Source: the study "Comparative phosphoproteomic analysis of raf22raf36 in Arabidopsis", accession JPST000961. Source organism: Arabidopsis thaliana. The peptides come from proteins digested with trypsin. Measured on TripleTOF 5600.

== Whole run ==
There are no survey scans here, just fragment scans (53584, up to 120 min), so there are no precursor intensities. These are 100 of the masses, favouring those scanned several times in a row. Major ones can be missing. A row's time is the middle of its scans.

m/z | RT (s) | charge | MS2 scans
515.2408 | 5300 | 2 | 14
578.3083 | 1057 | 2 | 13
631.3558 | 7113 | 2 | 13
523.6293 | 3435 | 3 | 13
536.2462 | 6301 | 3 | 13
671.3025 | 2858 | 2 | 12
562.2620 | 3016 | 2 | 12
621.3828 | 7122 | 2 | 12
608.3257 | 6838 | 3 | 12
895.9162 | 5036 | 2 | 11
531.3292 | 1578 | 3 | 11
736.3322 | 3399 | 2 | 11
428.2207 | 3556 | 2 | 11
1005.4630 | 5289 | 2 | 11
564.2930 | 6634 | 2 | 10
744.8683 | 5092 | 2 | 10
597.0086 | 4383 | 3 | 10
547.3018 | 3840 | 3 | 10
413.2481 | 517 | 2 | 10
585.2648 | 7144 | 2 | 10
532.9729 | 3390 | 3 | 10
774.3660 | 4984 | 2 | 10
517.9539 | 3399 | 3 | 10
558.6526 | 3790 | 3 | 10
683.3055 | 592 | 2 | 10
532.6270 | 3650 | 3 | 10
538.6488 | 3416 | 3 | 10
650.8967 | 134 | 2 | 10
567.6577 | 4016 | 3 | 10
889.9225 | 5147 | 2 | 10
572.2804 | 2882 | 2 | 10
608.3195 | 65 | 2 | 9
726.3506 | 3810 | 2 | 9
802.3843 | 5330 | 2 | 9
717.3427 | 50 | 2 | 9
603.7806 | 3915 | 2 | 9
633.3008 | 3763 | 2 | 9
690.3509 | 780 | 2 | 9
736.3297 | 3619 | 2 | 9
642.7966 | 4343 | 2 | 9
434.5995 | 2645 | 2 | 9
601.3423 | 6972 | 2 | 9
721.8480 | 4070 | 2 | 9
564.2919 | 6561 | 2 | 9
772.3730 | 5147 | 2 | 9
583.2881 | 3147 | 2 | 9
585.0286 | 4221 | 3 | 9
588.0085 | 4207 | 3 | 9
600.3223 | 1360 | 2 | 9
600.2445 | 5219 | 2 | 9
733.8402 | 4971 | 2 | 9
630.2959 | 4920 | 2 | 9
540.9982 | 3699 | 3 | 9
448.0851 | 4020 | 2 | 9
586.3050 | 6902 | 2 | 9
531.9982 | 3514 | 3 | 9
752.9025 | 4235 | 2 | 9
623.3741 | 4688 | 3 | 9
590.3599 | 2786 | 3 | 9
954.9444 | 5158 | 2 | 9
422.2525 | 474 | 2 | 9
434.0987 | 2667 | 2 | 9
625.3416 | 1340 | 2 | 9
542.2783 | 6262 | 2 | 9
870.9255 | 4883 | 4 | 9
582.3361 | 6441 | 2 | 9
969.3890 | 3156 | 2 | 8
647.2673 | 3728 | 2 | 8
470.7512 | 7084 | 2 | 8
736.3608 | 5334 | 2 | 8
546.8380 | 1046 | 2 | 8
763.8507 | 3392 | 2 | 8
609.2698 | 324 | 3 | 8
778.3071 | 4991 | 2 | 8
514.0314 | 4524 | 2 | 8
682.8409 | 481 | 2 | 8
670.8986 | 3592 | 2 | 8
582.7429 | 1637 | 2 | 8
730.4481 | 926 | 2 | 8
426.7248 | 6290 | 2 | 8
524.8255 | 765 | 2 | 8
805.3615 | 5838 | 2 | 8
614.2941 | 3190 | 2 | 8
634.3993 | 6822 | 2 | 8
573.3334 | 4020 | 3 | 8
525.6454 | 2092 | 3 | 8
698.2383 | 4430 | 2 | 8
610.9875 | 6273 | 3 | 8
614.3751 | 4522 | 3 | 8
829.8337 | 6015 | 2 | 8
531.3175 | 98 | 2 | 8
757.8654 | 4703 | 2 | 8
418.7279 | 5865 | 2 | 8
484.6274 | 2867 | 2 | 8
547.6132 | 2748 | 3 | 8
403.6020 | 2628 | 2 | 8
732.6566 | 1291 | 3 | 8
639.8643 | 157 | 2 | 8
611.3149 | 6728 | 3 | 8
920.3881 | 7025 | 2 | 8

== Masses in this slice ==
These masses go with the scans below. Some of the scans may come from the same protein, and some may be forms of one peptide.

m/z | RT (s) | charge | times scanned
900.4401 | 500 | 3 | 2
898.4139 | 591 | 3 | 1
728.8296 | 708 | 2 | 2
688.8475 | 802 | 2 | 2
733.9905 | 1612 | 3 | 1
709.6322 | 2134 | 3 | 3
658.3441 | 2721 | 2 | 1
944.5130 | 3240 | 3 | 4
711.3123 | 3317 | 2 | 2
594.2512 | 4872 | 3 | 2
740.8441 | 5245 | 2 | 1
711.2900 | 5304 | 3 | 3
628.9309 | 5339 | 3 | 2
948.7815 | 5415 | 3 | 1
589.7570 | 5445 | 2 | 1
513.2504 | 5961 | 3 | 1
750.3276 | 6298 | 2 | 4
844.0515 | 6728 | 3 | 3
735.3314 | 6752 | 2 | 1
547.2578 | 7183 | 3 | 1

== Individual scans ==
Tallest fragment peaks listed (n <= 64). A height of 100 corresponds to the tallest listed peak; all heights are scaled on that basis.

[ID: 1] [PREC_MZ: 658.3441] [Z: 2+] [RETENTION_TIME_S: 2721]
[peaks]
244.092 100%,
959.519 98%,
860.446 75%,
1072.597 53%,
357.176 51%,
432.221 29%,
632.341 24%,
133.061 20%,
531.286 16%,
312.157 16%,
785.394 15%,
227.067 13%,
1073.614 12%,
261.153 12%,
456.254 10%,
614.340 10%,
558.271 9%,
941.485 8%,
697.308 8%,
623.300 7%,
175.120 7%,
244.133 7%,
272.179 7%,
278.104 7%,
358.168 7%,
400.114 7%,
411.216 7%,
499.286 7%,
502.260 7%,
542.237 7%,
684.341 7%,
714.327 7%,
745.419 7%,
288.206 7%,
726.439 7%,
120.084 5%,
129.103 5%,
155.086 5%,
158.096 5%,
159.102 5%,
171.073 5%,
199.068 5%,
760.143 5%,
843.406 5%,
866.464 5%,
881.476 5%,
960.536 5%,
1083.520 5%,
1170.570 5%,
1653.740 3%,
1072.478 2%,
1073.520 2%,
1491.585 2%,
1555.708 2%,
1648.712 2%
What it could be:
* DQIVDLTVGNNK (very strong, 99%)
Fragment annotation:
261.153,y2 +NK
432.221,y4 +GN
531.286,y5 +V
632.341,y6 +T
745.419,y7 +L
860.446,y8 +D
959.519,y9 +V
1072.597,y10 +I
244.092,b2 +DQ
357.176,b3 +I
456.254,b4 +V
684.341,b6 +DL
785.394,b7 +T
941.485,b9 +VG
129.103,y1-H2O
244.133,y2-NH3
358.168,y3-NH3
614.340,y6-H2O
843.406,y8-NH3
227.067,b2-NH3
866.464,b8-H2O
960.536,y9 13C
1073.614,y10 13C

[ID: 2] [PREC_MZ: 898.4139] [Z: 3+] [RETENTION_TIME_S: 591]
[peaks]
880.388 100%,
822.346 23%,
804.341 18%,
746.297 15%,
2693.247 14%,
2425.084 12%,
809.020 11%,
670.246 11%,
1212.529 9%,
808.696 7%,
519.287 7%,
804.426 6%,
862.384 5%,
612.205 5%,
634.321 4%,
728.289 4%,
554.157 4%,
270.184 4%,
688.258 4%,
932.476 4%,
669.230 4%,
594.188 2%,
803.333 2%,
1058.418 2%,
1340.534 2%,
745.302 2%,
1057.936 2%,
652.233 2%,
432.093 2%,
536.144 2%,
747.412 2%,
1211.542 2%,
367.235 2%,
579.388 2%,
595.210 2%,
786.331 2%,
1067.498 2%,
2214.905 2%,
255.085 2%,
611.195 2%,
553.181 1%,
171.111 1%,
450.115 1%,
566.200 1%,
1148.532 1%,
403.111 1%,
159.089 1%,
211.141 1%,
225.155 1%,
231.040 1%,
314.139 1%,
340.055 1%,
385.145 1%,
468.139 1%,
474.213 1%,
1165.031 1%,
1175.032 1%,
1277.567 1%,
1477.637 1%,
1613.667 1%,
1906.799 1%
What it could be:
* GLVPLVGSNNESWC[+305.0682]QGLDGLSSR (weak, 40%)
Fragment annotation:
519.287,y5
634.321,y6 +D
747.412,y7 +L
804.426,y8 +G
932.476,y9 +Q
1340.534,y10 +C[+305.0682]
1613.667,y12 +SW
1057.936,y17++
1212.529,y20++ +PLV
808.696,y20+++
171.111,b2 +GL
270.184,b3 +V
367.235,b4 +P
579.388,b6 +LV
2214.905,b19-NH3
2693.247,precursor
159.089,imm(W)
809.020,y20+++ 13C

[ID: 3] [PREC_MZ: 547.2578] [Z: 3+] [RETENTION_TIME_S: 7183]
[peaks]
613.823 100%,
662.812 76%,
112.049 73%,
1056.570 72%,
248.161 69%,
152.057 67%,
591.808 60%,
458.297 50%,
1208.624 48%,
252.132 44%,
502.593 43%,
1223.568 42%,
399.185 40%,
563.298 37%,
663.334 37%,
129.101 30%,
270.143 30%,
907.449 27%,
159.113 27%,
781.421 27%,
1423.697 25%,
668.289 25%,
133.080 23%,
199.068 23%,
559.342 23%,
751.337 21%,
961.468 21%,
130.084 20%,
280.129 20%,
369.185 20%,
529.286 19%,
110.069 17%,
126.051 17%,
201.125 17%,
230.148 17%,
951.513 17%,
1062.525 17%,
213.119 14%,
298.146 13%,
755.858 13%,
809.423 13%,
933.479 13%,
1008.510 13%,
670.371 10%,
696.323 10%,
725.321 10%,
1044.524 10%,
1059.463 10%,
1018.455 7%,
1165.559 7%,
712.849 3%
What it could be:
* ESVTS[+79.9663]PDRETPLTK (strong, 95%)
Fragment annotation:
248.161,y2 +TK
458.297,y4 +PL
559.342,y5 +T
1056.570,y9
1223.568,y10 +S[+79.9663]
662.812,y11++ +T
755.858,y13++ +SV
129.101,y1-H2O
130.084,y1-NH3
230.148,y2-H2O
670.371,y6-H2O
563.298,y10-H3PO4++
613.823,y11-H3PO4++
399.185,b4-H2O
201.125,internal VT
369.185,internal PDR
696.323,internal PDRETP

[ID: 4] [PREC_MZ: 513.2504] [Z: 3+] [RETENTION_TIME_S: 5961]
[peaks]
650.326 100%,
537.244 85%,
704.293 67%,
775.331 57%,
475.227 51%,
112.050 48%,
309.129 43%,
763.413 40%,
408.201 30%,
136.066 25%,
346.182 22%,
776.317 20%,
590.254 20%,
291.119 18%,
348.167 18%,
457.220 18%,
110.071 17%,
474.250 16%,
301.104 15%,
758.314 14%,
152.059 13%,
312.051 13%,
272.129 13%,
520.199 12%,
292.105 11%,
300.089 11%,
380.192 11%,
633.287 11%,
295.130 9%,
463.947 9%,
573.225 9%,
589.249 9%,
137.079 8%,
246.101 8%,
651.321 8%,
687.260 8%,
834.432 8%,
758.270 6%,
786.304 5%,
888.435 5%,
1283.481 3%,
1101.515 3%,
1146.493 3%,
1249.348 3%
What it could be:
* NGHVEIIANDQ[+0.9840]GNR (strong, 95%)
Fragment annotation:
346.182,y3 +GNR
475.227,y4 +Q[+0.9840]
590.254,y5 +D
704.293,y6 +N
775.331,y7 +A
888.435,y8 +I
309.129,b3 +NGH
408.201,b4 +V
537.244,b5 +E
650.326,b6 +I
763.413,b7 +I
834.432,b8 +A
272.129,y2-NH3
457.220,y4-H2O
573.225,y5-NH3
687.260,y6-NH3
758.314,y7-NH3
291.119,b3-H2O
292.105,b3-NH3
633.287,b6-NH3
110.071,imm(H)
651.321,b6 13C

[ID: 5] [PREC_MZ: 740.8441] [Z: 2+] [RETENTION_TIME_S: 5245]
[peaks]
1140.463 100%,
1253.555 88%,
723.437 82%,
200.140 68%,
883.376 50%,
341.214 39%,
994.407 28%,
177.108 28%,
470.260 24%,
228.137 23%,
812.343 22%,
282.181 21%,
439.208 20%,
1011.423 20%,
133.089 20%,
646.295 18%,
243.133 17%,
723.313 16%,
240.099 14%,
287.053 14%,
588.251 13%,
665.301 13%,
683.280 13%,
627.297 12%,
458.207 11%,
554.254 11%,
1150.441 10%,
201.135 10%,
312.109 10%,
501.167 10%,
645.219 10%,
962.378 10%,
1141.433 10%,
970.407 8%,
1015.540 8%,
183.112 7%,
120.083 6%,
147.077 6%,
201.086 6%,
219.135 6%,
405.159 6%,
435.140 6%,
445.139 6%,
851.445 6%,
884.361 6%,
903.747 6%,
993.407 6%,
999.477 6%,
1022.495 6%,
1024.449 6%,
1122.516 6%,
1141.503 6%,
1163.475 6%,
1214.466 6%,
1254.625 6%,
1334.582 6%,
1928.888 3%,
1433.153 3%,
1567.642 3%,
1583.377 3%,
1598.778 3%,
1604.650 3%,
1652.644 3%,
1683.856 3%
What it could be:
* NLIEQAEQ[+0.9840]DYEK (very strong, 99%)
Fragment annotation:
439.208,y3 +YEK
554.254,y4 +D
683.280,y5 +Q[+0.9840]
812.343,y6 +E
883.376,y7 +A
1011.423,y8 +Q
1140.463,y9 +E
1253.555,y10 +I
627.297,y10++
228.137,b2 +NL
341.214,b3 +I
470.260,b4 +E
1334.582,b11
665.301,y5-H2O
993.407,y8-H2O
994.407,y8-NH3
1024.449,b9-H2O
200.140,a2
201.086,internal AE
243.133,internal IE

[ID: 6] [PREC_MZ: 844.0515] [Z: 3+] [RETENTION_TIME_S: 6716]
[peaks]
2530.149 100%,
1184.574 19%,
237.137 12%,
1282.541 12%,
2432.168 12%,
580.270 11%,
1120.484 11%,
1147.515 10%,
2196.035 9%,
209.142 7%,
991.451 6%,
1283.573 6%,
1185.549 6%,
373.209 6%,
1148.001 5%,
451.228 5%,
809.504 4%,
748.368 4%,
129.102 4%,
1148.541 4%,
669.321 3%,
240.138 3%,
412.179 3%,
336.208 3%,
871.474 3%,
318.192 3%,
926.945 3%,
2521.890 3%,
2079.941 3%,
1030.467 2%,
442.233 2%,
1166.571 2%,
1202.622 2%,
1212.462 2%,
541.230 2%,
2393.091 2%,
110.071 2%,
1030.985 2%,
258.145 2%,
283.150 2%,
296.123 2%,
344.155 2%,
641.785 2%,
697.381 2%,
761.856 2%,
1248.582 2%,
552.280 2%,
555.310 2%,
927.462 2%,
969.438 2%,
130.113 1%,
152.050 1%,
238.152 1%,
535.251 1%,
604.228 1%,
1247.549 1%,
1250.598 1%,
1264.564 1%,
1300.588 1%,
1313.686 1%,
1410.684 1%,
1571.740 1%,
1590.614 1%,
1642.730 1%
What it could be:
* HVVDEPANEEKPSESSAALS[+79.9663]PEK (strong, 95%)
Fragment annotation:
373.209,y3 +PEK
969.438,y9
1185.549,y11 +SE
1282.541,y12 +P
641.785,y12++
1410.684,y13 +K
2079.941,y19
1147.515,y21++ +VD
2393.091,y22 +V
237.137,b2 +HV
336.208,b3 +V
451.228,b4 +D
580.270,b5 +E
748.368,b7 +PA
991.451,b9 +NE
1120.484,b10 +E
1248.582,b11 +K
129.102,y1-H2O
258.145,y2-H2O
442.233,y4-H3PO4
555.310,y5-H3PO4
697.381,y7-H3PO4
871.474,y9-H3PO4
541.230,y10-NH3++
1184.574,y12-H3PO4
1264.564,y12-H2O
761.856,y14-NH3++
926.945,y18-H3PO4++
2196.035,y21-H3PO4
318.192,b3-H2O
1030.467,b20-H3PO4++
209.142,a2
552.280,a5
2530.149,precursor
412.179,internal EPAN
669.321,internal PANEEK
110.071,imm(H)
927.462,y18-H3PO4++ 13C
1030.985,b20-H3PO4++ 13C
1148.001,y21++ 13C

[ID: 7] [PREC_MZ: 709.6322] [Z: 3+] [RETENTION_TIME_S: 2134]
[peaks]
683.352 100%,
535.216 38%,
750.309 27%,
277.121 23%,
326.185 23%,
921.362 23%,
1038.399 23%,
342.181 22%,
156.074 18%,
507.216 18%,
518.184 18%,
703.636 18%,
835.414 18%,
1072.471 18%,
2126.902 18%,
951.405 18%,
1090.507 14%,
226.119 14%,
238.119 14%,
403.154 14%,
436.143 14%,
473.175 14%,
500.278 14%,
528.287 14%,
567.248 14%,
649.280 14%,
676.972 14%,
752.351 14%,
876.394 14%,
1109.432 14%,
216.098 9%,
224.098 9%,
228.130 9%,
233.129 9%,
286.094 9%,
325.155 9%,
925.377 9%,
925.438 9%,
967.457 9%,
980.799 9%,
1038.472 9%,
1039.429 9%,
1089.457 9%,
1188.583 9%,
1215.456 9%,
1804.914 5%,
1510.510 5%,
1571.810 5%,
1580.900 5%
What it could be:
* SSM[+15.9949]NVNTGGGPASTS[+79.9663]PPYGIH (strong, 90%)
* SSM[+15.9949]NVNTGGGPAS[+79.9663]TSPPYGIH (very weak, 5%)
Localization is not certain.
Fragment annotation (best match):
156.074,y1 +H
326.185,y3 +GI
683.352,y6 +PPY
342.181,y6++
951.405,y8 +TS[+79.9663]
1038.399,y9 +S
1109.432,y10 +A
436.143,b4
535.216,b5 +V
649.280,b6 +N
750.309,b7 +T
921.362,b10 +GGG
1089.457,b12 +PA
752.351,y7-H3PO4
518.184,b5-NH3
1072.471,b12-NH3
507.216,a5
676.972,precursor-H3PO4+++
703.636,precursor-H2O+++
2126.902,precursor
216.098,internal NT
226.119,internal GPA
528.287,internal PPYGI

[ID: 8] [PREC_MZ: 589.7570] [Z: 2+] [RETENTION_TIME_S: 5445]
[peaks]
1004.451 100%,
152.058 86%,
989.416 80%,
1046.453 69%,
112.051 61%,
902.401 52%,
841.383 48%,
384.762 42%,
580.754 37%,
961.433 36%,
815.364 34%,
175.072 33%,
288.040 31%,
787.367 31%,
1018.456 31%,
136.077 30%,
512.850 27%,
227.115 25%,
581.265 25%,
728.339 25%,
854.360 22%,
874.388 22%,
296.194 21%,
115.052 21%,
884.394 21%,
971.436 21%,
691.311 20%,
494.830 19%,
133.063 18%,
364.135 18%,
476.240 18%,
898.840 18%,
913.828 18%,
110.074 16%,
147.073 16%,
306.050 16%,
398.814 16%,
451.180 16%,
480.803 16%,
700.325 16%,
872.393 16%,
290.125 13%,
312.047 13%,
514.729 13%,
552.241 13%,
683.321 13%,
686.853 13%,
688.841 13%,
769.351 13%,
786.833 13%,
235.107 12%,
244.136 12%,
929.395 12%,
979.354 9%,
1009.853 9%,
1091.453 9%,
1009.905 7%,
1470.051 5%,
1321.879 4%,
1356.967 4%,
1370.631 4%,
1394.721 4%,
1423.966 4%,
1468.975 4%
What it could be:
* SSYSRFSSSGGG (very strong, 99%)
Fragment annotation:
133.063,y2 +GG
451.180,y6
841.383,y9 +SRF
1004.451,y10 +Y
1091.453,y11 +S
175.072,b2 +SS
581.265,b5 +YSR
728.339,b6 +F
815.364,b7 +S
902.401,b8 +S
989.416,b9 +S
1046.453,b10 +G
552.241,b11++ +G
115.052,y2-H2O
884.394,b8-H2O
971.436,b9-H2O
514.729,b10-H2O++
147.073,a2
787.367,a7
961.433,a9
1018.456,a10
580.754,precursor-H2O++
235.107,internal FS
244.136,internal SR
136.077,imm(Y)

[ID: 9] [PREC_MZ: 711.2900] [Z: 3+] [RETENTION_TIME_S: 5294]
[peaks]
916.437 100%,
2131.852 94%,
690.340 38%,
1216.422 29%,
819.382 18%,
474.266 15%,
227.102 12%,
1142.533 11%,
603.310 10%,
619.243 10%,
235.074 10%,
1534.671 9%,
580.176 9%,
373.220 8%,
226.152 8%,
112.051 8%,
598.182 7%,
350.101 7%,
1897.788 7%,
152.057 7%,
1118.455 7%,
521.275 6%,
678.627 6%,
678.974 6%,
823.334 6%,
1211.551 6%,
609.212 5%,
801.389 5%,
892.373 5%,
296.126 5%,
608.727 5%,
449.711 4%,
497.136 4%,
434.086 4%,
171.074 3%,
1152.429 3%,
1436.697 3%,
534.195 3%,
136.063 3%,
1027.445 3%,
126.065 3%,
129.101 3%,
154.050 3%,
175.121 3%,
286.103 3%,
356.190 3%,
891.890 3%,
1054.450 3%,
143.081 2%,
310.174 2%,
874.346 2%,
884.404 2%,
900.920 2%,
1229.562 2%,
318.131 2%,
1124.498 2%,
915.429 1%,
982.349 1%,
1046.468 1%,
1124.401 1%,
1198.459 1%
What it could be:
* SM[+15.9949]DM[+15.9949]TPKS[+79.9663]PEPESETPTR (strong, 95%)
Fragment annotation:
175.121,y1 +R
373.220,y3 +PT
474.266,y4 +T
603.310,y5 +E
690.340,y6 +S
819.382,y7 +E
916.437,y8 +P
1142.533,y10 +PE
1534.671,y13 +PKS[+79.9663]
891.890,y15++ +M[+15.9949]T
1897.788,y16 +D
235.074,b2 +SM[+15.9949]
350.101,b3 +D
497.136,b4 +M[+15.9949]
598.182,b5 +T
823.334,b7 +PK
1216.422,b10 +S[+79.9663]PE
356.190,y3-NH3
449.711,y8-H2O++
1211.551,y11-H3PO4
1436.697,y13-H3PO4
171.074,b2-CH4SO
286.103,b3-CH4SO
580.176,b5-H2O
1118.455,b10-H3PO4
1152.429,b10-CH4SO
678.627,precursor-H3PO4+++
2131.852,precursor
226.152,internal PK
227.102,internal PE
318.131,internal SET
619.243,internal PKS[+79.9663]PE

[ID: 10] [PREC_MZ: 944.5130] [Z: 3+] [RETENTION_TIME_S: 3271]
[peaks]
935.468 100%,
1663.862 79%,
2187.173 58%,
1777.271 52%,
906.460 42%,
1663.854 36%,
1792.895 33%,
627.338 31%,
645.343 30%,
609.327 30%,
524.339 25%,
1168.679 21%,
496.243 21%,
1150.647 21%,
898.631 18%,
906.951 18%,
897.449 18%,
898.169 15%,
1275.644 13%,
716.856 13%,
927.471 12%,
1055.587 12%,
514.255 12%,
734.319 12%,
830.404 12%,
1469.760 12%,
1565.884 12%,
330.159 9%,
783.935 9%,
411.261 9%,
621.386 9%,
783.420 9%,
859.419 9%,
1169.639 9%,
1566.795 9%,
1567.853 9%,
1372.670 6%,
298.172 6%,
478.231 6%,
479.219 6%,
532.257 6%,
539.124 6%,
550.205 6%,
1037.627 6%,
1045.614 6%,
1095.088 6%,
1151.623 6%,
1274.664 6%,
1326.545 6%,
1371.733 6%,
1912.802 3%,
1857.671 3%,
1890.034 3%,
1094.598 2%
What it could be:
* SIETTIPSIILPPPPPGPLS[+79.9663]PVTTAQK (strong, 85%)
Fragment annotation:
1275.644,y12
1372.670,y13 +P
1469.760,y14 +P
1566.795,y15 +P
1663.854,y16 +P
1890.034,y18 +IL
2187.173,y21 +PSI
1150.647,y22++ +I
330.159,b3 +SIE
532.257,b5 +TT
645.343,b6 +I
1055.587,b10
1168.679,b11 +L
1274.664,y13-H3PO4
1371.733,y14-H3PO4
1565.884,y16-H3PO4
783.420,y16-H3PO4++
514.255,b5-H2O
627.338,b6-H2O
1037.627,b10-H2O
298.172,internal IPS
411.261,internal IPSI
524.339,internal PSIIL
621.386,internal PSIILP

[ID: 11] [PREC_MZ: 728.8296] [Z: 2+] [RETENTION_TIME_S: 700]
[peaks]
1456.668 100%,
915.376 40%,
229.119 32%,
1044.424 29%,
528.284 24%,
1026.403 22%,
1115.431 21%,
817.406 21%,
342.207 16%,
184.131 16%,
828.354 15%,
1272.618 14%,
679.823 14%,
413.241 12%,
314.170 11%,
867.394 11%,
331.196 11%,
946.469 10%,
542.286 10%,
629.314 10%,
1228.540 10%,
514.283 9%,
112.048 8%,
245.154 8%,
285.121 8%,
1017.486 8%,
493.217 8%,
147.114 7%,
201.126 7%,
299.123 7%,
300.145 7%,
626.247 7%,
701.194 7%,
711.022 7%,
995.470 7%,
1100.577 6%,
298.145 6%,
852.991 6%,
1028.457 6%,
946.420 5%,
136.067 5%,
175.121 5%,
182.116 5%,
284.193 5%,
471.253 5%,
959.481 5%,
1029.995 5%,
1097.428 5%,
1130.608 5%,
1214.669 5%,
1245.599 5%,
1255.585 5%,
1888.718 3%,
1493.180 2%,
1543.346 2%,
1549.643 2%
What it could be:
* LDLAESTTGAS[+79.9663]PSK (strong, 95%)
Fragment annotation:
147.114,y1 +K
331.196,y3 +PS
626.247,y6 +GAS[+79.9663]
828.354,y8 +TT
915.376,y9 +S
1044.424,y10 +E
1115.431,y11 +A
1228.540,y12 +L
229.119,b2 +LD
342.207,b3 +L
413.241,b4 +A
542.286,b5 +E
629.314,b6 +S
959.481,b10
314.170,y3-NH3
471.253,y5-H3PO4
528.284,y6-H3PO4
817.406,y9-H3PO4
946.469,y10-H3PO4
1026.403,y10-H2O
1017.486,y11-H3PO4
1097.428,y11-H2O
1130.608,y12-H3PO4
1245.599,y13-H3PO4
1028.457,b11-H3PO4
201.126,a2
514.283,a5
679.823,precursor-H3PO4++
1456.668,precursor

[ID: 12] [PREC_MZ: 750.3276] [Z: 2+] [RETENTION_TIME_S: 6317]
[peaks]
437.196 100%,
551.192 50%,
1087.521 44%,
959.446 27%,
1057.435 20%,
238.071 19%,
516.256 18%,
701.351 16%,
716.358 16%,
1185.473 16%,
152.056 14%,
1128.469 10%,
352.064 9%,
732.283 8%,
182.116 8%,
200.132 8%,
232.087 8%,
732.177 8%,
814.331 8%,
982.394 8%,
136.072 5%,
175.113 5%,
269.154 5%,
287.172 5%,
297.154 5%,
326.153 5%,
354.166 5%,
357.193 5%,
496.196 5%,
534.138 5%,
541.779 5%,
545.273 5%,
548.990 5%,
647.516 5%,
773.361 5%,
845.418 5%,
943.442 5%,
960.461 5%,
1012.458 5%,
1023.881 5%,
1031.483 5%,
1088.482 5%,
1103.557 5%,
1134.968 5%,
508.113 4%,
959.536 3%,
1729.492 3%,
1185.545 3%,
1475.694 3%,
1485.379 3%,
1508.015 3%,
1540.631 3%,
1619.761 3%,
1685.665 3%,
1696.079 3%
What it could be:
* GASVGAGGESLGQSS[+79.9663]R (weak, 50%)
* GASVGAGGESLGQS[+79.9663]SR (weak, 45%)
Localization is not certain.
Fragment annotation (best match):
175.113,y1 +R
814.331,y7
1057.435,y10 +GGE
1128.469,y11 +A
1185.473,y12 +G
773.361,b10
943.442,b12 +LG
516.256,y5-H3PO4
716.358,y7-H3PO4
845.418,y8-H3PO4
982.394,y9-H2O
959.446,y10-H3PO4
1087.521,y12-H3PO4
297.154,b4-H2O
354.166,b5-H2O
701.351,precursor-H3PO4++
960.461,y10-H3PO4 13C

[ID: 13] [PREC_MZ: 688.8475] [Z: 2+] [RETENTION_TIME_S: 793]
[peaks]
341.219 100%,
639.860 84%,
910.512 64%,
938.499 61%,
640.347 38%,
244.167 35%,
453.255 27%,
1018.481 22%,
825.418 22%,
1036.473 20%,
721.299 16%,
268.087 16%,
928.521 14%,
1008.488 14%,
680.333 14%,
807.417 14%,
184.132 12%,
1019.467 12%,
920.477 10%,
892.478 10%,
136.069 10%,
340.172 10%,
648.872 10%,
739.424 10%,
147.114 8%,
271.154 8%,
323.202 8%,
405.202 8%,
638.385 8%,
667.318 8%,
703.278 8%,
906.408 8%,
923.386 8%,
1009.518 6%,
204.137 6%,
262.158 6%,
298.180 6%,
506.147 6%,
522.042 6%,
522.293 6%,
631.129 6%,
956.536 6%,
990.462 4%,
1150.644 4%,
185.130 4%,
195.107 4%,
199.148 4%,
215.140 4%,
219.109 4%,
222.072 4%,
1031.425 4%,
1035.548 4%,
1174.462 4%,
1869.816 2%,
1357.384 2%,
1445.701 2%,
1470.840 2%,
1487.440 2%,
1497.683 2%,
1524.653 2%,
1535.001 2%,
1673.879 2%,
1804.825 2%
What it could be:
* RNS[+79.9663]ISTPSLPPK (strong, 90%)
* RNSIS[+79.9663]TPSLPPK (very weak, 10%)
Localization is not certain.
Fragment annotation (best match):
147.114,y1 +K
244.167,y2 +P
341.219,y3 +P
638.385,y6 +PSL
739.424,y7 +T
271.154,b2 +RN
923.386,b8
1036.473,b9 +L
323.202,y3-H2O
340.172,b3-H3PO4
453.255,b4-H3PO4
721.299,b6-H2O
825.418,b8-H3PO4
938.499,b9-H3PO4
1018.481,b9-H2O
1019.467,b9-NH3
1035.548,b10-H3PO4
1008.488,a9
639.860,precursor-H3PO4++
680.333,precursor-NH3++
298.180,internal PSL

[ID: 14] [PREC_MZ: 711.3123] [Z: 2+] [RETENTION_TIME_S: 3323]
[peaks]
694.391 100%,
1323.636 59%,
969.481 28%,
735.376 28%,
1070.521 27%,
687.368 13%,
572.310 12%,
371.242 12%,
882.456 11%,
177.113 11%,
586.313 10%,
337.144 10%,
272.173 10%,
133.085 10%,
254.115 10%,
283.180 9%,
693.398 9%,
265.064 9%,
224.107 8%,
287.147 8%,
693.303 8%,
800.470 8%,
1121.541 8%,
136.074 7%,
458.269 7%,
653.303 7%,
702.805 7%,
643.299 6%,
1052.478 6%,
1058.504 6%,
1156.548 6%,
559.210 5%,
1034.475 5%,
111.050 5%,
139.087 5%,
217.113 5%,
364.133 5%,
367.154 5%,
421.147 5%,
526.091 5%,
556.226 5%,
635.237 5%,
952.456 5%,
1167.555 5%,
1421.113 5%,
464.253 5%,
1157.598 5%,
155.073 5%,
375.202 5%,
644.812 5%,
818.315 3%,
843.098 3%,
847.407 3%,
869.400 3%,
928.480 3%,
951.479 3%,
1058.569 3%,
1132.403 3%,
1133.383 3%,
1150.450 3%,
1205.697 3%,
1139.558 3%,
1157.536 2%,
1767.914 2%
What it could be:
* S[+79.9663]PSTSFYNSVPR (strong, 90%)
Fragment annotation:
272.173,y2 +PR
371.242,y3 +V
458.269,y4 +S
572.310,y5 +N
735.376,y6 +Y
882.456,y7 +F
969.481,y8 +S
1070.521,y9 +T
1157.536,y10 +S
265.064,b2 +S[+79.9663]P
1150.450,b10
951.479,y8-H2O
952.456,y8-NH3
1139.558,y10-H2O
254.115,b3-H3PO4
1052.478,b10-H3PO4
1132.403,b10-H2O
1133.383,b10-NH3
702.805,precursor-NH3++
136.074,imm(Y)

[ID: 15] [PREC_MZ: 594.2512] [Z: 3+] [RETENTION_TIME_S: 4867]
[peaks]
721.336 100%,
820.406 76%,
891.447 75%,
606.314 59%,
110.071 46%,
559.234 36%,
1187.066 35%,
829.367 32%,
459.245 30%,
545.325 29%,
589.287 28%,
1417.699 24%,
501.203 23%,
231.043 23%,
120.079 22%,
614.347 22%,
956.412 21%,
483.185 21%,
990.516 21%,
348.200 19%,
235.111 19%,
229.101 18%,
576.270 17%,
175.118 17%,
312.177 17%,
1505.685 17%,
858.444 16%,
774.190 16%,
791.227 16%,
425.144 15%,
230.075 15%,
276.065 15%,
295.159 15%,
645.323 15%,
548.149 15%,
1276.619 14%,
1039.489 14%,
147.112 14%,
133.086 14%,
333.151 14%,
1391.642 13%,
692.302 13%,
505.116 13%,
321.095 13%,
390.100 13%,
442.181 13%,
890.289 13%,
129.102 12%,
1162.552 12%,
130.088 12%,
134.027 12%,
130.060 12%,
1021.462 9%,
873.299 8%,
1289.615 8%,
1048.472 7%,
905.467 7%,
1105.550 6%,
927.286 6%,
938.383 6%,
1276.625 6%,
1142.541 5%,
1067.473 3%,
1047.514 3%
What it could be:
* C[+57.0215]N[+0.9840]NDNGDVAVDFFHR (strong, 90%)
* C[+57.0215]NN[+0.9840]DNGDVAVDFFHR (very weak, 5%)
Localization is not certain.
Fragment annotation (best match):
175.118,y1 +R
312.177,y2 +H
459.245,y3 +F
606.314,y4 +F
721.336,y5 +D
820.406,y6 +V
891.447,y7 +A
990.516,y8 +V
1105.550,y9 +D
1162.552,y10 +G
1276.619,y11 +N
1391.642,y12 +D
1505.685,y13 +N
276.065,b2 +C[+57.0215]N[+0.9840]
390.100,b3 +N
791.227,b7
890.289,b8 +V
295.159,y2-NH3
589.287,y4-NH3
774.190,b7-NH3
230.075,internal N[+0.9840]N
110.071,imm(H)
120.079,imm(F)

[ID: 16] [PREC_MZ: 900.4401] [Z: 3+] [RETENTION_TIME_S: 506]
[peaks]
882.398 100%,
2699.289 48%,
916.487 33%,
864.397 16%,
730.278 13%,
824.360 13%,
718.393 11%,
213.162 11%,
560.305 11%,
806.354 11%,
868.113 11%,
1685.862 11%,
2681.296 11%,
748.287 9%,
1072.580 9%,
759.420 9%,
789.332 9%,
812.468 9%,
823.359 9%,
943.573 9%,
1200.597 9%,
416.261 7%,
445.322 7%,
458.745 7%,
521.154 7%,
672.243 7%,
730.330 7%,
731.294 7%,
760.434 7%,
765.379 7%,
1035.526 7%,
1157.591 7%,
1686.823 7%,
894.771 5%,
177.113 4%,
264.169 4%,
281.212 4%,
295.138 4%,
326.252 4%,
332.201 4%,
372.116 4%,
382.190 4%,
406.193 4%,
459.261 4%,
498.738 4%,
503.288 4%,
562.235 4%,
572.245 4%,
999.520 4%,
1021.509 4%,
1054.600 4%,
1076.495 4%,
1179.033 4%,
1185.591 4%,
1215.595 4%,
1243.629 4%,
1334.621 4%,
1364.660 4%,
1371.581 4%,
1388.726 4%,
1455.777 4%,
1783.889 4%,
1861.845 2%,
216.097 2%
What it could be:
* LVLFGGATALEGNSGGTGT[+79.9663]PTSAGSAGIR (moderate, 80%)
* LVLFGGATALEGNSGGT[+79.9663]GTPTSAGSAGIR (very weak, 5%)
Localization is not certain.
Fragment annotation (best match):
416.261,y4
503.288,y5 +S
560.305,y6 +G
718.393,y8 +SA
916.487,y10 +PT
458.745,y10++
213.162,b2 +LV
326.252,b3 +L
759.420,b8
943.573,b10 +AL
1072.580,b11 +E
1243.629,b13 +GN
1783.889,b19
999.520,y11-H3PO4
1157.591,y13-H3PO4
765.379,y18-H3PO4++
1076.495,y24-H2O++
1179.033,y26-NH3++
812.468,b9-H2O
1054.600,b11-H2O
1685.862,b19-H3PO4
894.771,precursor-NH3+++
2699.289,precursor
216.097,internal GGT
760.434,b8 13C

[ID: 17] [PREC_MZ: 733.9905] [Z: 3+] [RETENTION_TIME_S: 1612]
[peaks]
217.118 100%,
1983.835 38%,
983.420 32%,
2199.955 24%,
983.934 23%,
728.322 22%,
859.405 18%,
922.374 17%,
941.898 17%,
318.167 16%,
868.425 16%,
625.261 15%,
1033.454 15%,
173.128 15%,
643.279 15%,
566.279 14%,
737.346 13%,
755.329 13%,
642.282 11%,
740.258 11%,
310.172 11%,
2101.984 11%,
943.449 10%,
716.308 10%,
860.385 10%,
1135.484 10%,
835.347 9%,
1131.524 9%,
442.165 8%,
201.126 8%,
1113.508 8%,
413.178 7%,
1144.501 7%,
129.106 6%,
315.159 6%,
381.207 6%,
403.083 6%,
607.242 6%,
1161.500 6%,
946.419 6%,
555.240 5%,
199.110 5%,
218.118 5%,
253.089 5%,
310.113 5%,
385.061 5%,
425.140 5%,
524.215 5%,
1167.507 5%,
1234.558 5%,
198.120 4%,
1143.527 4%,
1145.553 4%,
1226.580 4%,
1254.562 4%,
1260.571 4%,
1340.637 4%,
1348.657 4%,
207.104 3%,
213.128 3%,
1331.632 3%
What it could be:
* TVGS[+79.9663]SNNISVQSSPSHGYTPT (moderate, 70%)
* TVGSS[+79.9663]NNISVQSSPSHGYTPT (very weak, 25%)
* T[+79.9663]VGSSNNISVQSSPSHGYTPT (very weak, 5%)
Localization is not certain.
Fragment annotation (best match):
217.118,y2 +PT
318.167,y3 +T
859.405,y8
946.419,y9 +S
1033.454,y10 +S
1161.500,y11 +Q
1260.571,y12 +V
201.126,b2 +TV
425.140,b4 +GS[+79.9663]
740.258,b7 +SNN
1167.507,b11
1254.562,b12 +S
860.385,b17++
941.898,b18++ +Y
1983.835,b19 +T
199.110,y2-H2O
1143.527,y11-H2O
1144.501,y11-NH3
642.282,b7-H3PO4
835.347,b8-H2O
922.374,b9-H2O
1340.637,b14-H3PO4
943.449,b19-H3PO4++
983.420,b19-H2O++
983.934,b19-NH3++
173.128,a2
728.322,precursor-NH3+++
2199.955,precursor
643.279,internal PSHGYT
218.118,y2 13C

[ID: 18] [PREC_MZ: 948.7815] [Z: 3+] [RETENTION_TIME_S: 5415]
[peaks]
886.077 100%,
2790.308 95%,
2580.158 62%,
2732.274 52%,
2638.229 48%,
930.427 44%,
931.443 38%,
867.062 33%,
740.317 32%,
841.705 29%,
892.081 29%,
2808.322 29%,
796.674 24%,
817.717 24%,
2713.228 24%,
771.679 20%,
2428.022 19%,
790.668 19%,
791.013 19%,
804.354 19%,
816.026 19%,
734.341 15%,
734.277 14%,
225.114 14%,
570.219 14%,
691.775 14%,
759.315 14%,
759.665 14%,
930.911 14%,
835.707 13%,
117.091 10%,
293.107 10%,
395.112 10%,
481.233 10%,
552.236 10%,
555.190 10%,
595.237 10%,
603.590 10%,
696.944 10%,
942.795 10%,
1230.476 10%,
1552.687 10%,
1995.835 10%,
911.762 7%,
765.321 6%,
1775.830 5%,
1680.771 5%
What it could be: no peptide assigned

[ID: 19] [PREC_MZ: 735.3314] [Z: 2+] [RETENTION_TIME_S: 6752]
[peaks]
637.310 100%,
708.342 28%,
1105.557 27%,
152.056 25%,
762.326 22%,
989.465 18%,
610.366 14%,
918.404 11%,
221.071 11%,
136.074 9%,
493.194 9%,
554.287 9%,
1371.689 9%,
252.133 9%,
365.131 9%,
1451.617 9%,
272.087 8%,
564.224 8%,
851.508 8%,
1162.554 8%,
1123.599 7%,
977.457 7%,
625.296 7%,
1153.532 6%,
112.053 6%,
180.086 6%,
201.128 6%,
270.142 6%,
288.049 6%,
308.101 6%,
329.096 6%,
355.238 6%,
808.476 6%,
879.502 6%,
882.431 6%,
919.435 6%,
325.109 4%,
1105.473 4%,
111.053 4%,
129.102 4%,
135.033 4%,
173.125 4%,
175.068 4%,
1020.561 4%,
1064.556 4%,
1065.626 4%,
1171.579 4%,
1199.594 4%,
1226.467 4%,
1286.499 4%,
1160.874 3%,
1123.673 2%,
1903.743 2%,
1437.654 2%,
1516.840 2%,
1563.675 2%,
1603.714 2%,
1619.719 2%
What it could be:
* LSS[+79.9663]IARPTAQGSSD (strong, 85%)
* LS[+79.9663]SIARPTAQGSSD (very weak, 15%)
Localization is not certain.
Fragment annotation (best match):
221.071,y2 +SD
308.101,y3 +S
365.131,y4 +G
493.194,y5 +Q
564.224,y6 +A
762.326,y8 +PT
918.404,y9 +R
989.465,y10 +A
201.128,b2 +LS
708.342,b6
977.457,b9 +PTA
1105.557,b10 +Q
1162.554,b11 +G
625.296,b12++ +S
1171.579,y12-H3PO4
270.142,b3-H3PO4
610.366,b6-H3PO4
808.476,b8-H3PO4
879.502,b9-H3PO4
1064.556,b11-H3PO4
173.125,a2
175.068,internal SS

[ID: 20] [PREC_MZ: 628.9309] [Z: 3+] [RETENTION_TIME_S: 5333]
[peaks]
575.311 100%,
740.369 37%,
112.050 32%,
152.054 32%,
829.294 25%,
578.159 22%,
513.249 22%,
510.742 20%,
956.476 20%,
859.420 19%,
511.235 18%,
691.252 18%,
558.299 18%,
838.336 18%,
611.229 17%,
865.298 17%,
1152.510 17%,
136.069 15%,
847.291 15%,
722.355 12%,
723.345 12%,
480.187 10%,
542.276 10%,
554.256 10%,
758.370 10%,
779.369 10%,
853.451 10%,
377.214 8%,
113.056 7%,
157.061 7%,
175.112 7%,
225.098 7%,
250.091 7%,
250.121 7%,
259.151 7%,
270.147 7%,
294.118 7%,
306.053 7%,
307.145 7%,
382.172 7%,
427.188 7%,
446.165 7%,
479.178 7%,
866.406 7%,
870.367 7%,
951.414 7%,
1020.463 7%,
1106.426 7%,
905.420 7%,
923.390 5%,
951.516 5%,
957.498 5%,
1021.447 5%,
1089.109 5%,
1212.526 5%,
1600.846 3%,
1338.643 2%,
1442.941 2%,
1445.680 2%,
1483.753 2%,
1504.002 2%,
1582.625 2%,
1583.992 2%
What it could be:
* SHS[+79.9663]GELSSPGSGM[+15.9949]PTTTR (strong, 90%)
* S[+79.9663]HSGELSSPGSGM[+15.9949]PTTTR (very weak, 5%)
Localization is not certain.
Fragment annotation (best match):
175.112,y1 +R
377.214,y3 +TT
575.311,y5 +PT
722.355,y6 +M[+15.9949]
779.369,y7 +G
866.406,y8 +S
923.390,y9 +G
1020.463,y10 +P
510.742,y10++
554.256,y11++ +S
225.098,b2 +SH
113.056,b2++
578.159,b5 +S[+79.9663]GE
691.252,b6 +L
865.298,b8 +SS
1106.426,b11 +PGS
558.299,y5-NH3
859.420,y9-CH4SO
905.420,y9-H2O
956.476,y10-CH4SO
294.118,b3-H3PO4
480.187,b5-H3PO4
847.291,b8-H2O
1212.526,b13-H3PO4
446.165,internal PGSGM[+15.9949]

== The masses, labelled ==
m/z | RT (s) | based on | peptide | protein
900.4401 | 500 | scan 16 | LVLFGGATALEGNSGGTGT[+79.9663]PTSAGSAGIR (site uncertain) | BSL2
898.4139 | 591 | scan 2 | GLVPLVGSNNESWC[+305.0682]QGLDGLSSR (only a guess) | FBA2, if the peptide is right
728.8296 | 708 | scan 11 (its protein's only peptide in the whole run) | LDLAESTTGAS[+79.9663]PSK | N-lysine methyltransferase (A0A1I9LQY7) (rests on one peptide)
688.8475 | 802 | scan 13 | RNS[+79.9663]ISTPSLPPK (site uncertain) | KIN14A
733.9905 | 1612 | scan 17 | TVGS[+79.9663]SNNISVQSSPSHGYTPT (site uncertain) | hypothetical protein (A0A384LLQ1)
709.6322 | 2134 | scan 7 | SSM[+15.9949]NVNTGGGPASTS[+79.9663]PPYGIH (site uncertain) | IDD5
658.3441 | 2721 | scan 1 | DQIVDLTVGNNK | KRT9 of Homo sapiens (or a close relative), a contaminant
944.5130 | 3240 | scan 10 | SIETTIPSIILPPPPPGPLS[+79.9663]PVTTAQK | hypothetical protein (A0A384KZ18)
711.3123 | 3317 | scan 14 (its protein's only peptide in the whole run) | S[+79.9663]PSTSFYNSVPR | Homeobox domain-containing protein (A0A178UUZ6) (rests on one peptide)
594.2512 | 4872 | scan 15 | C[+57.0215]N[+0.9840]NDNGDVAVDFFHR (site uncertain) | BGLU23
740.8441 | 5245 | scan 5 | NLIEQAEQ[+0.9840]DYEK | CPN60B1 (or a close relative)
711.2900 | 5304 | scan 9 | SM[+15.9949]DM[+15.9949]TPKS[+79.9663]PEPESETPTR | ZHD9
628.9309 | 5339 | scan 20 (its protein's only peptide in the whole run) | SHS[+79.9663]GELSSPGSGM[+15.9949]PTTTR (site uncertain) | TTL3 (rests on one peptide)
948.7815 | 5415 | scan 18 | unknown | -
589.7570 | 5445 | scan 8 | SSYSRFSSSGGG | KRT9 of Homo sapiens (or a close relative), a contaminant
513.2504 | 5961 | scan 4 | NGHVEIIANDQ[+0.9840]GNR | BIP1 (or a close relative)
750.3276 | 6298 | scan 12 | GASVGAGGESLGQSS[+79.9663]R (site uncertain) | JAC1
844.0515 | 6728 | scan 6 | HVVDEPANEEKPSESSAALS[+79.9663]PEK | Neurofilament protein-like protein (F4J9K9)
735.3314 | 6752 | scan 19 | LSS[+79.9663]IARPTAQGSSD (site uncertain) | Putative extensin (Q9ZNU3)
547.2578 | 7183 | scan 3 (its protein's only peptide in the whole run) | ESVTS[+79.9663]PDRETPLTK | BZIP domain-containing protein (A0A178WMD0) (rests on one peptide)

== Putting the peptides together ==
- Scans 1 and 8: 2 peptides of Keratin, type I cytoskeletal 9 (KRT9, P35527, Homo sapiens), a common contaminant. These scans cover residues 30-41 and 213-224 of its 623 residues.